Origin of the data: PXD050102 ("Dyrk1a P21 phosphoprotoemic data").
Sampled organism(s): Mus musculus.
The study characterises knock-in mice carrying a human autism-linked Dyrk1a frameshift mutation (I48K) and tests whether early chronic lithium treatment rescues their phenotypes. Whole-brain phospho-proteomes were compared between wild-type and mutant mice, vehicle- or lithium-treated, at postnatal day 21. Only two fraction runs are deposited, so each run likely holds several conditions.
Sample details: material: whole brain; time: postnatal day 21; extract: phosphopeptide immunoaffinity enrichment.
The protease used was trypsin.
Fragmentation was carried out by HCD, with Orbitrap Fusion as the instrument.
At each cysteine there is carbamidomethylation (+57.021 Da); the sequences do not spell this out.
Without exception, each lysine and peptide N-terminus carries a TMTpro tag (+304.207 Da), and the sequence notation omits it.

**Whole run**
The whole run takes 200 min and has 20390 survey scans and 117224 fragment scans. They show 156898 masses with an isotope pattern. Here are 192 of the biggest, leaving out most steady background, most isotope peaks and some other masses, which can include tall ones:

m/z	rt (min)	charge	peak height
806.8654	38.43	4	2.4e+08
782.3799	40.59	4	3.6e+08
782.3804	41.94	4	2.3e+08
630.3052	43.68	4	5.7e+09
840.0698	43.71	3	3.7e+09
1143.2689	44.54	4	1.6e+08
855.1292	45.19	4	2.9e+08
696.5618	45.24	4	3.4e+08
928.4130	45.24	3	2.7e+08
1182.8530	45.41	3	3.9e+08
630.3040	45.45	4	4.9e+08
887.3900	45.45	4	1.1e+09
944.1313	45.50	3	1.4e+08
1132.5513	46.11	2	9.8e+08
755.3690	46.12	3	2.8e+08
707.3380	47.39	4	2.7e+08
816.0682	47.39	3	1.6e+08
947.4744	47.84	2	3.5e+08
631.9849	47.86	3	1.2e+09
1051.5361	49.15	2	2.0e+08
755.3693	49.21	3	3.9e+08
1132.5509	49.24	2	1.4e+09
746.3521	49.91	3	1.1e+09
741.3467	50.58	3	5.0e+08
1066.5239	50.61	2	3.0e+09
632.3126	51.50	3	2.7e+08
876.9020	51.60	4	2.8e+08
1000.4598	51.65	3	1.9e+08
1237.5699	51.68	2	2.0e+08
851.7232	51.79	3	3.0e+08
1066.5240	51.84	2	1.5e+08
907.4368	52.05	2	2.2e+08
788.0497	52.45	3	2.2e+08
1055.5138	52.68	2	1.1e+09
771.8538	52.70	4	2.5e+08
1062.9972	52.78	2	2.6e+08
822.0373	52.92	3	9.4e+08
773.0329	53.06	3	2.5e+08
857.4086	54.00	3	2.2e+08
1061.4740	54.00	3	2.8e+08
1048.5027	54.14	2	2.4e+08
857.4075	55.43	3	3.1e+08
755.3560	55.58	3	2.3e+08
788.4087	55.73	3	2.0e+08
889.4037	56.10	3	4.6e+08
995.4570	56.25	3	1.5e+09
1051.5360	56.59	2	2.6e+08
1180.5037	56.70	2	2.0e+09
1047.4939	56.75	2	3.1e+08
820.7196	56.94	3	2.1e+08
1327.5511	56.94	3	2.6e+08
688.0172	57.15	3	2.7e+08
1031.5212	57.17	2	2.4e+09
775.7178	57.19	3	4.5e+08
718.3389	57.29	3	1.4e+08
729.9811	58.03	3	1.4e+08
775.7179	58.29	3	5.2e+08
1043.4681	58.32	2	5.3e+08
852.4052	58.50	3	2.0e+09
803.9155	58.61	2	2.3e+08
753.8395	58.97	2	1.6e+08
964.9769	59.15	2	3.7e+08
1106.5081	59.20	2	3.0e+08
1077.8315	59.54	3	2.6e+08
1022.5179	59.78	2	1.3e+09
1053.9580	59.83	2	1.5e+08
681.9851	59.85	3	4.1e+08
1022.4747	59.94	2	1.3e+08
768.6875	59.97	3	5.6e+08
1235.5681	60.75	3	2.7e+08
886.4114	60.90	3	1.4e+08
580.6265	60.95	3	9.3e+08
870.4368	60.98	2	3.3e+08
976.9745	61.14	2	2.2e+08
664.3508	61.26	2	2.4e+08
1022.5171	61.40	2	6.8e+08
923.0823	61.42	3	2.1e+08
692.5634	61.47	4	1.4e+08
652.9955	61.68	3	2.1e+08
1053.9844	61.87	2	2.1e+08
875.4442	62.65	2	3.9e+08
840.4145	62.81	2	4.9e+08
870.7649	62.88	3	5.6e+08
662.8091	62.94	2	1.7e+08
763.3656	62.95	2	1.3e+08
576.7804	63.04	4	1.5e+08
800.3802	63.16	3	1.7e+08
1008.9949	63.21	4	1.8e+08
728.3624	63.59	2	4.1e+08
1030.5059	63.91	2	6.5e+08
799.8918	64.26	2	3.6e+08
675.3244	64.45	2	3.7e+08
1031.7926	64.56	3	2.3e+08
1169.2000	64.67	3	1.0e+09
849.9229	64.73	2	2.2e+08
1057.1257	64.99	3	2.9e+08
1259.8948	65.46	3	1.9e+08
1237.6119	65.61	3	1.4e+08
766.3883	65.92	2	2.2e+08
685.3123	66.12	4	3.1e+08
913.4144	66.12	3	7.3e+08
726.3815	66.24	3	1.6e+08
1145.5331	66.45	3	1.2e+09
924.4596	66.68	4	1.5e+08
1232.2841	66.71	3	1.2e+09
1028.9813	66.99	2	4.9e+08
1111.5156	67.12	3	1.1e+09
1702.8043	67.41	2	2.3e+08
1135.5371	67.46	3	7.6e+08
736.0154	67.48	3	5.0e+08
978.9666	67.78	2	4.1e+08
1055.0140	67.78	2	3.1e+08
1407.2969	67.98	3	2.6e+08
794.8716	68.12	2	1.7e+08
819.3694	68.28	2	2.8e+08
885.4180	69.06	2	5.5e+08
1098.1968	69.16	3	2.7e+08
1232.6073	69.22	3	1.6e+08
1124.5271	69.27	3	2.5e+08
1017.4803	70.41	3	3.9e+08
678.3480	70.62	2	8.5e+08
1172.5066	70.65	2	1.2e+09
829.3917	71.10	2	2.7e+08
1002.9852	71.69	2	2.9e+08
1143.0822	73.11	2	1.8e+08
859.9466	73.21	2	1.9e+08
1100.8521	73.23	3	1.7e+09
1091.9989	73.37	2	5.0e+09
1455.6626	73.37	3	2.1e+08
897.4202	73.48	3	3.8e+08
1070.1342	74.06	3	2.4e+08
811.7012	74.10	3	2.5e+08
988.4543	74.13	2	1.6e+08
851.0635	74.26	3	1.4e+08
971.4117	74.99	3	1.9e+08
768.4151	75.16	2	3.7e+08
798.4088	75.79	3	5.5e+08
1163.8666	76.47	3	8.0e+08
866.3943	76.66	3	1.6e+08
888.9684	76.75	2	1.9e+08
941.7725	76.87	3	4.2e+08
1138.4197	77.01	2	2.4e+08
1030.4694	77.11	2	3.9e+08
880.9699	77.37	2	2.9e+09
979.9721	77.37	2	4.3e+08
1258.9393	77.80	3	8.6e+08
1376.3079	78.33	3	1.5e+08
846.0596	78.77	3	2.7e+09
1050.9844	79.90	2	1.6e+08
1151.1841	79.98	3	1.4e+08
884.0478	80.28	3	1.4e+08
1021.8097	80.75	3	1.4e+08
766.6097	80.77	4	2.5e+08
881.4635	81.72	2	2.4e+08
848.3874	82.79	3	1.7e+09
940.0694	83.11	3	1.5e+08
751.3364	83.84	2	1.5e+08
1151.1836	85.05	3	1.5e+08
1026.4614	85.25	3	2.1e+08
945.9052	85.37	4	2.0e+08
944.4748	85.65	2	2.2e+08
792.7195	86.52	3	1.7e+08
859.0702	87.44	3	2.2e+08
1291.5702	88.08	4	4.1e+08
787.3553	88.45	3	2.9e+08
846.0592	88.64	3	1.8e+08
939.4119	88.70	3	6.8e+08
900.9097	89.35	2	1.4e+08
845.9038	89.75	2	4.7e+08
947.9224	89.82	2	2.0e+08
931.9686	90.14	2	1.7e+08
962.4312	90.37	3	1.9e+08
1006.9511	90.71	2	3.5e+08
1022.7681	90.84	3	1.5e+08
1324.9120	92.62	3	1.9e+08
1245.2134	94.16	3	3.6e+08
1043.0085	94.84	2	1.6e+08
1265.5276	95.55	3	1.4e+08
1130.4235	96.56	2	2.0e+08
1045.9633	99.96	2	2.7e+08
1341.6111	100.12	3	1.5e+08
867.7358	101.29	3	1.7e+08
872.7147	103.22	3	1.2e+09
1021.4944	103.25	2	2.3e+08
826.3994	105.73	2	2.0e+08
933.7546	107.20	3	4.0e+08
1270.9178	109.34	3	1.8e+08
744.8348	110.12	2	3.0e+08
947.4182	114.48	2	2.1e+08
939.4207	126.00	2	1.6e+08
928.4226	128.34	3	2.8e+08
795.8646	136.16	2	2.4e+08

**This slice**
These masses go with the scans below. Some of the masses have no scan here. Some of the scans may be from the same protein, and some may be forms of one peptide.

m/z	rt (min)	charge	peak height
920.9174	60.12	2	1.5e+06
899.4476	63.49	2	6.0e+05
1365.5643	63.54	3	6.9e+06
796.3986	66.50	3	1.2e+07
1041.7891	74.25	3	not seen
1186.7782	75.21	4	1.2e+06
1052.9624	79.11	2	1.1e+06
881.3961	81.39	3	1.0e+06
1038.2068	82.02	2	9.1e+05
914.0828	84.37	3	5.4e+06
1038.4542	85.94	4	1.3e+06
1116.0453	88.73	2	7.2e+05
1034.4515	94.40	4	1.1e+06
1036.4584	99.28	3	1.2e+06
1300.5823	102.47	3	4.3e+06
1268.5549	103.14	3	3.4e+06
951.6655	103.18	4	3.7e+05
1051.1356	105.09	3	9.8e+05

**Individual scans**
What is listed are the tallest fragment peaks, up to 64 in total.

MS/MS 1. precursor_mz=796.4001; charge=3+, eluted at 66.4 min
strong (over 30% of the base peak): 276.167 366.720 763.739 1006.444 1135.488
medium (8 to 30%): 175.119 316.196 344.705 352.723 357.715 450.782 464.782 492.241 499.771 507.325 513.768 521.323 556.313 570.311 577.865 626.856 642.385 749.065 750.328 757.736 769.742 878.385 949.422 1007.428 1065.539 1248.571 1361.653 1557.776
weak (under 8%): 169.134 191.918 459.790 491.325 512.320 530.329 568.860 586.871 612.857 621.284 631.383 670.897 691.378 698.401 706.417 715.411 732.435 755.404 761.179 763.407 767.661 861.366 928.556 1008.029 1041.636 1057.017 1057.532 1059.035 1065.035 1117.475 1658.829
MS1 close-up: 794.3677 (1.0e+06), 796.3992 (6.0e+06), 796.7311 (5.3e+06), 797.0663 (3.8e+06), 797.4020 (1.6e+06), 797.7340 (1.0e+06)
Matched peaks: y2 = 276.17, y9 = 1006.44, b4-H3PO4²⁺ = 366.72, p-H3PO4³⁺ = 763.74, y10 = 1135.49, y11 = 1248.57, b3-H3PO4²⁺ = 316.20, y14 = 1557.78, b6²⁺ = 513.77, b7²⁺ = 570.31, b7-H3PO4²⁺ = 521.32, y12 = 1361.65, b6-H3PO4²⁺ = 464.78, b8-H3PO4²⁺ = 577.87, y6 = 750.33, y7 = 878.39, y1 = 175.12, y4 = 492.24, y8 = 949.42, b8²⁺ = 626.86, b9-H3PO4²⁺ = 642.39, y5 = 621.28, b3-H3PO4 = 631.38, y10-H2O = 1117.48, b10-H3PO4²⁺ = 670.90, y15 = 1658.83, b9²⁺ = 691.38, b4-H3PO4 = 732.44, b7-H3PO4 = 1041.64, b6-H3PO4 = 928.56, b11²⁺ = 755.40, b11-H3PO4²⁺ = 706.42, y7-NH3 = 861.37
Proposed peptide: RTS(+79.97)TPVILEGAQEETDTR
Match probability: 80%
Competing matches: RT(+79.97)STPVILEGAQEETDTR, probability 10%; RTST(+79.97)PVILEGAQEETDTR, probability 10%
From: Biorientation of chromosomes in cell division protein 1-like 1 (Bod1l, E9Q6J5)

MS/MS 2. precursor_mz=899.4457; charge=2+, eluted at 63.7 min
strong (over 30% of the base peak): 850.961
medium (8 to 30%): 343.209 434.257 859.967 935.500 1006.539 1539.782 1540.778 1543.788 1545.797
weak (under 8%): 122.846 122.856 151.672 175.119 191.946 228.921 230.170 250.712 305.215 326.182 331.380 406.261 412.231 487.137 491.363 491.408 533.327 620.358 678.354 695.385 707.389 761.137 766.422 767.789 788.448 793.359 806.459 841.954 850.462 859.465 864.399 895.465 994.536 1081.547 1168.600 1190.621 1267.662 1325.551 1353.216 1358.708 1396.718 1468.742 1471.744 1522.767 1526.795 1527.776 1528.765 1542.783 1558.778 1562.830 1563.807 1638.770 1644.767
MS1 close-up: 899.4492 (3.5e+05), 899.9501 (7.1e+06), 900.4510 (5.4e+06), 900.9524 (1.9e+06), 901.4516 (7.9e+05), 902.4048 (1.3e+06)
Matched peaks: b6 = 1006.54, b5 = 850.46, y1 = 175.12, b8 = 1267.66, whole tag = 305.22
Proposed peptide: SIEESRFNY(+79.97)LR
Match probability: 40%
From: Glucosaminyl-phosphatidylinositol-acyltransferase PIGW (Pigw, Q8C398), if the peptide is right

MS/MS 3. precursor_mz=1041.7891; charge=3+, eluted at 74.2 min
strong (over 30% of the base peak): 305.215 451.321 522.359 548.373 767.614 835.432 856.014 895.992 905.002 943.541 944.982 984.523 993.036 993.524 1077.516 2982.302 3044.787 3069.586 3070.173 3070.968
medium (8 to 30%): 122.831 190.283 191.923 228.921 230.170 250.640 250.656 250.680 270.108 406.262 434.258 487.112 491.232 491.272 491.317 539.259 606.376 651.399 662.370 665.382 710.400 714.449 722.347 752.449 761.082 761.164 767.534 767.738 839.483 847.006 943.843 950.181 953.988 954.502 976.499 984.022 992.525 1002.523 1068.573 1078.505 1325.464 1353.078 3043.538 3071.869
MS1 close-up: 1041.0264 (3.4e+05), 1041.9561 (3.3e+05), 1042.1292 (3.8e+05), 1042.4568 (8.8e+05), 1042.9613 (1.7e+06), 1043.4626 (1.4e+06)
Matched peaks: b5 = 835.43, y1 = 451.32, y2 = 522.36, whole tag = 305.22, b4 = 722.35, y4 = 752.45, y6 = 954.50, y3 = 651.40, a1 = 406.26, b1 = 434.26, y5 = 839.48
Proposed peptide: EGCAIS(+79.97)SETEESAESAM(+15.99)DSTEAK
Match probability: 55%
Competing matches: EGCAISS(+79.97)ETEESAESAM(+15.99)DSTEAK, probability 30%
From: Biorientation of chromosomes in cell division protein 1-like 1 (Bod1l, E9Q6J5)

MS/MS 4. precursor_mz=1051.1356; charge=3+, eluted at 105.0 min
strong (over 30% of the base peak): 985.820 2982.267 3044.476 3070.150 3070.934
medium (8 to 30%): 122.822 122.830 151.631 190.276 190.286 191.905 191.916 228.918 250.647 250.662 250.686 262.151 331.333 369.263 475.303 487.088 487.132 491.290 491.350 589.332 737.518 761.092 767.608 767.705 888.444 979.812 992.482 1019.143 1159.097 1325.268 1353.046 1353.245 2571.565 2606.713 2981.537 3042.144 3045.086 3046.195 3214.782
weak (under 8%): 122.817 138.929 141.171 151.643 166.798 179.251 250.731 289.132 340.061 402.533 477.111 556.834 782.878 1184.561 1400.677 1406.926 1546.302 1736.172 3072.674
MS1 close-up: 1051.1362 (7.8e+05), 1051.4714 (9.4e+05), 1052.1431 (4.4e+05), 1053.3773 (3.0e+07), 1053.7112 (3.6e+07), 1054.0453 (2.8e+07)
Matched peaks: y2 = 262.15, y8 = 888.44, b3²⁺ = 475.30, y5 = 589.33, b1 = 737.52, b1²⁺ = 369.26, b8-H3PO4²⁺ = 782.88, b4²⁺ = 556.83
Proposed peptide: KPDYSS(+79.97)S(+79.97)EEELDDSPDVLDSR
Match probability: 30%
Competing matches: KPDYS(+79.97)S(+79.97)SEEELDDSPDVLDSR, probability 25%; KPDYS(+79.97)SS(+79.97)EEELDDSPDVLDSR, probability 25%
From: Biorientation of chromosomes in cell division protein 1-like 1 (Bod1l, E9Q6J5), if the peptide is right

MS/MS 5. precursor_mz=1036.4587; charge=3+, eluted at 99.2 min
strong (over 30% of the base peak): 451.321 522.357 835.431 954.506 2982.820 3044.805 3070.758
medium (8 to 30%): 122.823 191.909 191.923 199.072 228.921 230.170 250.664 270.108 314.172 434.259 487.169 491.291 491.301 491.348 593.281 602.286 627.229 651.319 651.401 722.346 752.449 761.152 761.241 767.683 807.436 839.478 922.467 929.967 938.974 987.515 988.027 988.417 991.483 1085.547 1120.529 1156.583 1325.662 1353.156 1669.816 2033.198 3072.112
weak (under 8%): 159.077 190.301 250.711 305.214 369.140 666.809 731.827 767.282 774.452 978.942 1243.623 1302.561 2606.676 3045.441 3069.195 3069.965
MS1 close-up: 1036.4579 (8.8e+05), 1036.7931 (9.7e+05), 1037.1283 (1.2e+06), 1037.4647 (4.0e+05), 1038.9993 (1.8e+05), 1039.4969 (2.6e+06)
Matched peaks: b5 = 835.43, y2 = 522.36, y1 = 451.32, y6 = 954.51, y3 = 651.40, b4 = 722.35, y5 = 839.48, y4 = 752.45, y7 = 1085.55, b8-H3PO4 = 1120.53, b1 = 434.26, a5 = 807.44, b6 = 922.47, y8 = 1156.58, b3 = 651.32, b7-H3PO4 = 991.48, y9 = 1243.62, whole tag = 305.21, internal-SA = 159.08
Proposed peptide: EGCAISS(+79.97)ETEESAESAMDSTEAK
Match probability: 70%
Competing matches: EGCAISSETEES(+79.97)AESAMDSTEAK, probability 15%; EGCAISSET(+79.97)EESAESAMDSTEAK, probability 10%
From: Biorientation of chromosomes in cell division protein 1-like 1 (Bod1l, E9Q6J5)

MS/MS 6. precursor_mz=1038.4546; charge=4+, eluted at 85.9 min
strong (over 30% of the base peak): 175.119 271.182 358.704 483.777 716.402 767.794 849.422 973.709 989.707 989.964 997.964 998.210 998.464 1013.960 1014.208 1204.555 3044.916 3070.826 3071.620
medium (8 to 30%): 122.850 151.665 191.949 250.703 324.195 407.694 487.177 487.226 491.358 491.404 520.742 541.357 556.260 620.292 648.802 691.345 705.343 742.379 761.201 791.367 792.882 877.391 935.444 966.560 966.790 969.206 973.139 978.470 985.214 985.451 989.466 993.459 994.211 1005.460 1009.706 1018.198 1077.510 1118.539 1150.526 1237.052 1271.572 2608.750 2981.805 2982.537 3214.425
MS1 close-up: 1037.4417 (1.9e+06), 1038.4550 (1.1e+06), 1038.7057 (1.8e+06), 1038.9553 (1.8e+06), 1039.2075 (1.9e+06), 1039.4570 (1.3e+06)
Matched peaks: b4-H3PO4²⁺ = 358.70, p-H3PO4⁴⁺+i = 1014.21, b4-H3PO4 = 716.40, p-H3PO4⁴⁺ = 1013.96, y9-H3PO4²⁺ = 483.78, y17-H3PO4²⁺ = 849.42, y4²⁺ = 271.18, y1 = 175.12, b4²⁺ = 407.69, b6²⁺ = 520.74, b7²⁺ = 556.26, b11²⁺ = 705.34, b13²⁺ = 791.37, b3²⁺ = 324.20, b8-H2O = 1150.53, b13-H3PO4²⁺ = 742.38, b15²⁺ = 877.39, y4 = 541.36, b9²⁺ = 620.29, b10²⁺ = 648.80, y16-H3PO4²⁺ = 792.88, y19-H3PO4²⁺ = 935.44
Proposed peptide: ARDS(+79.97)PEAGAGLGN(+0.98)GDM(+15.99)GPEGDLGATGGCDGELGS(+79.97)PLRR
Match probability: 90%
From: PH and SEC7 domain-containing protein 2 (Psd2, Q6P1I6)

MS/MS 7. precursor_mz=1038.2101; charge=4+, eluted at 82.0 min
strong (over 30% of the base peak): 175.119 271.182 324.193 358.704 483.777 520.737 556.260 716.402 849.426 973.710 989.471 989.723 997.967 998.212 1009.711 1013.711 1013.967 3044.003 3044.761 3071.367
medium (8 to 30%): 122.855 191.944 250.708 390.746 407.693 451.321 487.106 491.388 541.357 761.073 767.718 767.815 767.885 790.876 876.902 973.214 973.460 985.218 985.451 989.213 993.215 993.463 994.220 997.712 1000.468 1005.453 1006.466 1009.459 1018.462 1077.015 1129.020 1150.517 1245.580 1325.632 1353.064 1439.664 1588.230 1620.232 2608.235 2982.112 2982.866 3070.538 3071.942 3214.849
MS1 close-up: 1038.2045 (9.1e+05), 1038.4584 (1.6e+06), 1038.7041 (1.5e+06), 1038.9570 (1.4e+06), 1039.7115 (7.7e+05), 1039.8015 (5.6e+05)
Relative to scan 6, the neutral mass is about 0.98 Da lighter. Recurring here: scan 6's b3²⁺, b4²⁺, b6²⁺, b7²⁺, y1, y4 and y4²⁺. Shifted by that mass, divided by the ion's charge: that scan's b13²⁺ to 790.88, b15²⁺ to 876.90.
Matched peaks: b4-H3PO4²⁺ = 358.70, y9-H3PO4²⁺ = 483.78, p-H3PO4⁴⁺ = 1013.71, p-H3PO4⁴⁺+i = 1013.97, b7²⁺ = 556.26, y1 = 175.12, b4-H3PO4 = 716.40, y4²⁺ = 271.18, b6²⁺ = 520.74, b3²⁺ = 324.19, y17-H3PO4²⁺ = 849.43, b4²⁺ = 407.69, y7-H3PO4²⁺ = 390.75, y4 = 541.36, b21-H3PO4²⁺ = 1129.02, b13²⁺ = 790.88, b8-H2O = 1150.52, b15²⁺ = 876.90, y22-H3PO4²⁺ = 1077.02
Proposed peptide: ARDS(+79.97)PEAGAGLGNGDM(+15.99)GPEGDLGATGGCDGELGS(+79.97)PLRR
Match probability: 90%
From: PH and SEC7 domain-containing protein 2 (Psd2, Q6P1I6)

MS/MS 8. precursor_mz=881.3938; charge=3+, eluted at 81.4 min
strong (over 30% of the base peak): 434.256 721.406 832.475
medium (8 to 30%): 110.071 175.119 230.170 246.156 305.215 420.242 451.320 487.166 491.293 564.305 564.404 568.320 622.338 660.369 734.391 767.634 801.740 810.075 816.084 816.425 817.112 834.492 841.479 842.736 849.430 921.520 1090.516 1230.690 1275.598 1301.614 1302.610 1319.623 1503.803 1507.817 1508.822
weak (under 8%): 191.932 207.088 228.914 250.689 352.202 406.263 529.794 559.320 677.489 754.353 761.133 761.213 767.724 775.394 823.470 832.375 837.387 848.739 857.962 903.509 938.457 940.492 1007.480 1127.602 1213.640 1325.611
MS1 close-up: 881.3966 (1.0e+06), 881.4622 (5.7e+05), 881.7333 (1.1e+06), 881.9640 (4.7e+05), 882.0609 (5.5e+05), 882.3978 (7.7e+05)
Matched peaks: b4 = 721.41, b8-H3PO4²⁺ = 564.31, H immonium = 110.07, y2 = 246.16, b5 = 834.49, b3 = 622.34, b6 = 921.52, y6 = 660.37, y1 = 175.12, y12-H3PO4 = 1319.62, whole tag = 305.22, b1 = 420.24, y8 = 938.46, y9-H3PO4 = 1007.48, p-H3PO4³⁺ = 848.74, y7 = 775.39, b6-H2O = 903.51, b7²⁺ = 529.79, b8-H3PO4 = 1127.60, y5 = 559.32
Proposed peptide: DTTVISHS(+79.97)PNTS(+79.97)YDTALEAR
Match probability: 90%
Competing matches: DTTVISHS(+79.97)PNT(+79.97)SYDTALEAR, probability 5%
From: Angiomotin (Amot, Q8VHG2)

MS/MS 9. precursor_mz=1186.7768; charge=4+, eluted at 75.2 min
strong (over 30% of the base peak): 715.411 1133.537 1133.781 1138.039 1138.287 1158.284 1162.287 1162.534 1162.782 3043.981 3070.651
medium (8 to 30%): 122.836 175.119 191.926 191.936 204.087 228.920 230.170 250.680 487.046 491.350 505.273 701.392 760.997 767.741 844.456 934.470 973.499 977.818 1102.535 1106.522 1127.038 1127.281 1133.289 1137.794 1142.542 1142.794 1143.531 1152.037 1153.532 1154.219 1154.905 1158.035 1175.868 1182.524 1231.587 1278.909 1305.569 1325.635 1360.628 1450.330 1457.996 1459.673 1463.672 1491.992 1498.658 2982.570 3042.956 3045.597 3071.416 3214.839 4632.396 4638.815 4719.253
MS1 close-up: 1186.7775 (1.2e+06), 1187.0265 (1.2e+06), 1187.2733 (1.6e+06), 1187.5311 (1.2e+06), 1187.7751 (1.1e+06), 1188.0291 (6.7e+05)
Matched peaks: p-H3PO4⁴⁺+i = 1162.53, p-H3PO4⁴⁺+2i = 1162.78, y7 = 715.41, p-H3PO4⁴⁺ = 1162.29, y8 = 844.46, y23-NH3²⁺ = 1498.66, y10 = 1102.54, y9 = 973.50, p-NH3⁴⁺ = 1182.52, y5 = 505.27, y11 = 1231.59, y1 = 175.12, y12 = 1360.63
Proposed peptide: S(+79.97)VS(+79.97)ETSEDKKDEESDEEEEEEEEEEPLGATTR
Match probability: 15%
Competing matches: SVS(+79.97)ETS(+79.97)EDKKDEESDEEEEEEEEEEPLGATTR, probability 15%; S(+79.97)VSETS(+79.97)EDKKDEESDEEEEEEEEEEPLGATTR, probability 10%; SVS(+79.97)ETSEDKKDEES(+79.97)DEEEEEEEEEEPLGATTR, probability 10%
From: Biorientation of chromosomes in cell division protein 1-like 1 (Bod1l, E9Q6J5), if the peptide is right

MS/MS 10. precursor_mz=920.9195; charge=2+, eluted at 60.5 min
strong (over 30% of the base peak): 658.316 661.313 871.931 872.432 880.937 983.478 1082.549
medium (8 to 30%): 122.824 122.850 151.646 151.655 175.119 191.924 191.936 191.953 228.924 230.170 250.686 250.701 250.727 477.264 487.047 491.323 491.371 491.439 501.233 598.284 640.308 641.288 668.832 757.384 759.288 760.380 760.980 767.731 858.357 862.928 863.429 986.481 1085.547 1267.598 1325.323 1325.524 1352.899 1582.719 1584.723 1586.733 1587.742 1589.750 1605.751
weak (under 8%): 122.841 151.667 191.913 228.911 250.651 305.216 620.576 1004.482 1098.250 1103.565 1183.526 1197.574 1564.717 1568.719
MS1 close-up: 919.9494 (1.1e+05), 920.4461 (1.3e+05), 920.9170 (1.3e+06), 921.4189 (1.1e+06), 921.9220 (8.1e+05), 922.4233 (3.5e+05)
Matched peaks: p-H3PO4²⁺+i = 872.43, p-H3PO4²⁺ = 871.93, y6 = 658.32, y9 = 983.48, b4-H3PO4 = 661.31, y10 = 1082.55, y1 = 175.12, y7 = 757.38, b5 = 858.36, b5-H3PO4 = 760.38, b8-H3PO4 = 1085.55, b2 = 477.26, b7-H3PO4 = 986.48, y6-NH3 = 641.29, b4 = 759.29, y6-H2O = 640.31, b8 = 1183.53, whole tag = 305.22, y11 = 1197.57
Proposed peptide: GDS(+79.97)DVPEVPPSSDR
Match probability: 99%
From: Phosphatidate cytidylyltransferase 1 (Cds1, P98191)

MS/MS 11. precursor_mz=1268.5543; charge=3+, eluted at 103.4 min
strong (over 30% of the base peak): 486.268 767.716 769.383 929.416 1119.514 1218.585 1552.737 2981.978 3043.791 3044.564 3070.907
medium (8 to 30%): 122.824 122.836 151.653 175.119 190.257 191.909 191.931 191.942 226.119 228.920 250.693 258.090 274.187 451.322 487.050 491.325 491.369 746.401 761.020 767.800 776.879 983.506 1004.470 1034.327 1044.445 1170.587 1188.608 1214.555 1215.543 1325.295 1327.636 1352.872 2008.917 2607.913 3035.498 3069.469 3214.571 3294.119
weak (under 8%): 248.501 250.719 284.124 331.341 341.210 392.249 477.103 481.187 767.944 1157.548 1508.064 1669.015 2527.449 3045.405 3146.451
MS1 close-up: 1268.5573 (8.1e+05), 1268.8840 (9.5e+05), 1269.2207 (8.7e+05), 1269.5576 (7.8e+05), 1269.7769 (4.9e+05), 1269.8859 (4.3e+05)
Matched peaks: b9 = 1218.59, b8 = 1119.51, y14 = 1552.74, y7 = 769.38, y4 = 486.27, y8 = 929.42, y2 = 274.19, y11 = 1214.56, y1 = 175.12, y9 = 1044.45, b5 = 746.40, b7 = 1004.47, internal-GPA = 226.12, y14²⁺ = 776.88, y12 = 1327.64, internal-PDA = 284.12, b1 = 392.25, y10 = 1157.55
Proposed peptide: SGPAEEEDVPGS(+79.97)PCPDAGDPQLGLDCPGEPDVR
Match probability: 90%
From: PH and SEC7 domain-containing protein 2 (Psd2, Q6P1I6)

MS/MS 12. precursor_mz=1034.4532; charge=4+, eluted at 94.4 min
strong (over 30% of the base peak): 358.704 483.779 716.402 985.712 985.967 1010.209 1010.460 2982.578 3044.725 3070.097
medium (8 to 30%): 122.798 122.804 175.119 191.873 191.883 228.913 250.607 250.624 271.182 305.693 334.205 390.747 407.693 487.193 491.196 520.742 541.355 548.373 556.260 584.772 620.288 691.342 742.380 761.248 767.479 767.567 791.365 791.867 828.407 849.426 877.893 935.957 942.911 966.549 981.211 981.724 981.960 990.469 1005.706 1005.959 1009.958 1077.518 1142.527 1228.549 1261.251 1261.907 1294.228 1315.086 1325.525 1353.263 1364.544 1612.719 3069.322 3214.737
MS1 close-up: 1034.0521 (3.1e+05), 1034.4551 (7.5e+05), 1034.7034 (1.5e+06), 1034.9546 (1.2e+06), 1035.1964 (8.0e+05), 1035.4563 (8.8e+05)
Matched peaks: b18-H2O²⁺ = 1010.46, b4-H3PO4²⁺ = 358.70, b4-H3PO4 = 716.40, y9-H3PO4²⁺ = 483.78, y23-H3PO4²⁺ = 1142.53, y25-H3PO4²⁺ = 1228.55, y17-H3PO4²⁺ = 849.43, y1 = 175.12, y8-NH3 = 990.47, y4²⁺ = 271.18, b6²⁺ = 520.74, b7²⁺ = 556.26, y5-H3PO4²⁺ = 305.69, y6-H3PO4²⁺ = 334.21, y4 = 541.36, b4²⁺ = 407.69, y9-H3PO4 = 966.55, b8²⁺ = 584.77, b9²⁺ = 620.29, y7-H3PO4²⁺ = 390.75
Proposed peptide: ARDS(+79.97)PEAGAGLGNGDMGPEGDLGATGGCDGELGS(+79.97)PLRR with an M+1 precursor
Match probability: 90%
From: PH and SEC7 domain-containing protein 2 (Psd2, Q6P1I6)

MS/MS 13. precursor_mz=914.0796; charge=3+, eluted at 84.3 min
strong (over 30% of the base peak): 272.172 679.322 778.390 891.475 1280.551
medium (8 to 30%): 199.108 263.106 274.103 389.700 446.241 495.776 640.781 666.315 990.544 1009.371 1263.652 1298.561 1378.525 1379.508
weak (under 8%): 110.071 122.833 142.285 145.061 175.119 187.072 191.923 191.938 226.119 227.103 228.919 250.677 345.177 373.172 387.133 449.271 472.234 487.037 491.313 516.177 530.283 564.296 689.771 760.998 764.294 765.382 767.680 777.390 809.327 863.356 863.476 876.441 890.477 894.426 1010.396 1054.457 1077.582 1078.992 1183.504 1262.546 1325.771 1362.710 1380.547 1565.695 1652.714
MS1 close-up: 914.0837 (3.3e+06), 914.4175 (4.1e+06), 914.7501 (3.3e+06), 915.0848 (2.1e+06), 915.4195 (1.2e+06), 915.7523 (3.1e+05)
Matched peaks: b5 = 778.39, b6 = 891.48, y11-H3PO4 = 1280.55, b4 = 679.32, y2 = 272.17, b7 = 990.54, y11-H3PO4²⁺ = 640.78, y11 = 1378.53, b10 = 1263.65, internal-SGE = 274.10, y6-H3PO4 = 666.32, internal-PE-CO = 199.11, b11 = 1362.71, internal-VSGE = 373.17, y9-H3PO4 = 1054.46, internal-PECE = 516.18, y6 = 764.29, y15-H3PO4 = 1652.71, y4-H3PO4 = 472.23, y11²⁺ = 689.77, b3 = 564.30, y8-H3PO4 = 894.43, y10-H3PO4 = 1183.50, b8 = 1077.58, internal-GE = 187.07, H immonium = 110.07, a6 = 863.48, y1 = 175.12, internal-SG = 145.06, internal-PEC = 387.13, internal-PE = 227.10, y7-H3PO4 = 765.38, y14-H3PO4 = 1565.70, b2 = 449.27, y7 = 863.36
Proposed peptide: GSDDVLVSGEVPECEVGHMS(+79.97)PR
Match probability: 99%
From: Biorientation of chromosomes in cell division protein 1-like 1 (Bod1l, E9Q6J5)

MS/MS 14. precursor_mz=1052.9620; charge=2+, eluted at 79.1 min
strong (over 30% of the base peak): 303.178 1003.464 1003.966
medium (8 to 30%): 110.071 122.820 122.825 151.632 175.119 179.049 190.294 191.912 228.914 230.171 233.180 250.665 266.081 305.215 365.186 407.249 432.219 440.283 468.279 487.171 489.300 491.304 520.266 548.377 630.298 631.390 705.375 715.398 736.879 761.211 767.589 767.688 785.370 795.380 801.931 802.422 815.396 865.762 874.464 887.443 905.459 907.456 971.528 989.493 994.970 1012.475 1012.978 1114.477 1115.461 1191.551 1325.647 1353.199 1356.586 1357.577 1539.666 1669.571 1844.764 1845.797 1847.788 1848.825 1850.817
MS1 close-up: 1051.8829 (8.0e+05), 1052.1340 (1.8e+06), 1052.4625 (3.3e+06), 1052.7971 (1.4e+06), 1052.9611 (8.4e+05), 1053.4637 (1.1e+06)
Matched peaks: p-H3PO4²⁺+i = 1003.97, p-H3PO4²⁺ = 1003.46, y2 = 303.18, whole tag = 305.22, b1 = 468.28, y10 = 1191.55, y7 = 874.46, y8 = 989.49, y1 = 175.12, a1 = 440.28, b4-H3PO4 = 815.40, y3 = 432.22
Proposed peptide: YYS(+79.97)DSDDELTVEQR with an M+1 precursor
Match probability: 85%
From: Biorientation of chromosomes in cell division protein 1-like 1 (Bod1l, E9Q6J5)

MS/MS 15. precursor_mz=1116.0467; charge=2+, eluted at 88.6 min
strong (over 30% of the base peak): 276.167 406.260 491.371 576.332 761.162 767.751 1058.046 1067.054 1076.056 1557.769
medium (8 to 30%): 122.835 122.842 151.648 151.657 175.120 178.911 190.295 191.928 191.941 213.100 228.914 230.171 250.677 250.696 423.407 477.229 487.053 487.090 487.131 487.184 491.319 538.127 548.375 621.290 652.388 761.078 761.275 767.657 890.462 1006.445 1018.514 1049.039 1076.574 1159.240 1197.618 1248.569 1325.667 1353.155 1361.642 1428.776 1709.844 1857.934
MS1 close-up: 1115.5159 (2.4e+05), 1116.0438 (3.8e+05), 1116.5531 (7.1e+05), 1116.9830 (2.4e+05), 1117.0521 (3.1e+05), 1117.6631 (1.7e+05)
Matched peaks: b3-H3PO4 = 576.33, y14 = 1557.77, y2 = 276.17, b1 = 406.26, p-H3PO4²⁺ = 1067.05, y9 = 1006.45, y1 = 175.12, y11 = 1248.57, b15-H3PO4 = 1857.93, y12 = 1361.64, y5 = 621.29
Proposed peptide: TST(+79.97)PVILEGAQEETDTR
Match probability: 85%
Competing matches: TS(+79.97)TPVILEGAQEETDTR, probability 15%
From: Biorientation of chromosomes in cell division protein 1-like 1 (Bod1l, E9Q6J5)

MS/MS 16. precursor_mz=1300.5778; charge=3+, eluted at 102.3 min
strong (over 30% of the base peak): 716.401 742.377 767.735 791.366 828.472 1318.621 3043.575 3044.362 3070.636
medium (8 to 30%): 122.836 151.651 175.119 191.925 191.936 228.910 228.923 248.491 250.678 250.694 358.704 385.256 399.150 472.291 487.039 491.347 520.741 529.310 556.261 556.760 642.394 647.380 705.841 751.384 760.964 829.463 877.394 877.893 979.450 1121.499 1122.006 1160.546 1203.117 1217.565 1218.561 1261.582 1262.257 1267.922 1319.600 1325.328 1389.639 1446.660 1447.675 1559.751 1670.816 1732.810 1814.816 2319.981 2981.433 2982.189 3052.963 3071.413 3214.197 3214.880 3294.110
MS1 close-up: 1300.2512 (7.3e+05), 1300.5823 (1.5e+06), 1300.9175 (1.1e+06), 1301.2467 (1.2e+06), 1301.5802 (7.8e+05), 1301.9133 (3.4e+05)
Matched peaks: b4-H3PO4 = 716.40, b13-H3PO4²⁺ = 742.38, b13²⁺ = 791.37, y13 = 1318.62, y12+i = 1218.56, y5 = 529.31, y16 = 1559.75, y15+i = 1447.68, b3 = 647.38, y1 = 175.12, y12 = 1217.57, b6²⁺ = 520.74, b21-H3PO4²⁺+i = 1122.01, b15²⁺+i = 877.89, y6 = 642.39, y14 = 1389.64, y15 = 1446.66, b15²⁺ = 877.39, y3 = 385.26, y4 = 472.29, b4-H3PO4²⁺ = 358.70, b21-H3PO4²⁺ = 1121.50, y20²⁺ = 979.45, internal-PEGD = 399.15, y11 = 1160.55, b7²⁺+i = 556.76, b7²⁺ = 556.26
Proposed peptide: ARDS(+79.97)PEAGAGLGN(+0.98)GDMGPEGDLGATGGCDGELGSPLR with an M+1 precursor
Match probability: 90%
From: PH and SEC7 domain-containing protein 2 (Psd2, Q6P1I6)

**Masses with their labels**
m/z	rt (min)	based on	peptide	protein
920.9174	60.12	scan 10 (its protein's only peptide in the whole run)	GDS(+79.97)DVPEVPPSSDR	Cds1 (rests on one peptide)
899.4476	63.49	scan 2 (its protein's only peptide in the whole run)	SIEESRFNY(+79.97)LR (only a guess)	Pigw, if the peptide is right (rests on one peptide)
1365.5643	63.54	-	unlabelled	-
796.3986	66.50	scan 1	RTS(+79.97)TPVILEGAQEETDTR (site uncertain)	Bod1l
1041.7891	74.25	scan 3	EGCAIS(+79.97)SETEESAESAM(+15.99)DSTEAK (site uncertain)	Bod1l
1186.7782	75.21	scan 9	S(+79.97)VS(+79.97)ETSEDKKDEESDEEEEEEEEEEPLGATTR (only a guess)	Bod1l, if the peptide is right
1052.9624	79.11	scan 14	YYS(+79.97)DSDDELTVEQR with an M+1 precursor	Bod1l
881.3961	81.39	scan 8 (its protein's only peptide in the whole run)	DTTVISHS(+79.97)PNTS(+79.97)YDTALEAR (site uncertain)	Amot (rests on one peptide)
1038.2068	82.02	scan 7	ARDS(+79.97)PEAGAGLGNGDM(+15.99)GPEGDLGATGGCDGELGS(+79.97)PLRR	Psd2
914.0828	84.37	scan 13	GSDDVLVSGEVPECEVGHMS(+79.97)PR	Bod1l
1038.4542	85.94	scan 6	ARDS(+79.97)PEAGAGLGN(+0.98)GDM(+15.99)GPEGDLGATGGCDGELGS(+79.97)PLRR	Psd2
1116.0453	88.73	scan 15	TST(+79.97)PVILEGAQEETDTR (site uncertain)	Bod1l
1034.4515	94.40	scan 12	ARDS(+79.97)PEAGAGLGNGDMGPEGDLGATGGCDGELGS(+79.97)PLRR with an M+1 precursor	Psd2
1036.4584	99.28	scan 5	EGCAISS(+79.97)ETEESAESAMDSTEAK (site uncertain)	Bod1l
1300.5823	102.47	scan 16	ARDS(+79.97)PEAGAGLGN(+0.98)GDMGPEGDLGATGGCDGELGSPLR with an M+1 precursor	Psd2
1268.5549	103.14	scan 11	SGPAEEEDVPGS(+79.97)PCPDAGDPQLGLDCPGEPDVR	Psd2
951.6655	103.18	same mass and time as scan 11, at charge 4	SGPAEEEDVPGS(+79.97)PCPDAGDPQLGLDCPGEPDVR	Psd2
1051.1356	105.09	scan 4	KPDYSS(+79.97)S(+79.97)EEELDDSPDVLDSR (only a guess)	Bod1l, if the peptide is right

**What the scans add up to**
- Scans 1, 3, 5, 13, 14 and 15: 5 peptides of Biorientation of chromosomes in cell division protein 1-like 1 (Bod1l, E9Q6J5). These scans cover residues 478-491, 654-671, 1788-1810 and 1982-2003 of its 3032 residues. Scans 4 and 9 may belong here too.
- Scans 6, 7, 11, 12 and 16: 3 peptides of PH and SEC7 domain-containing protein 2 (Psd2, Q6P1I6). These scans cover residues 99-131 and 185-222 of its 770 residues.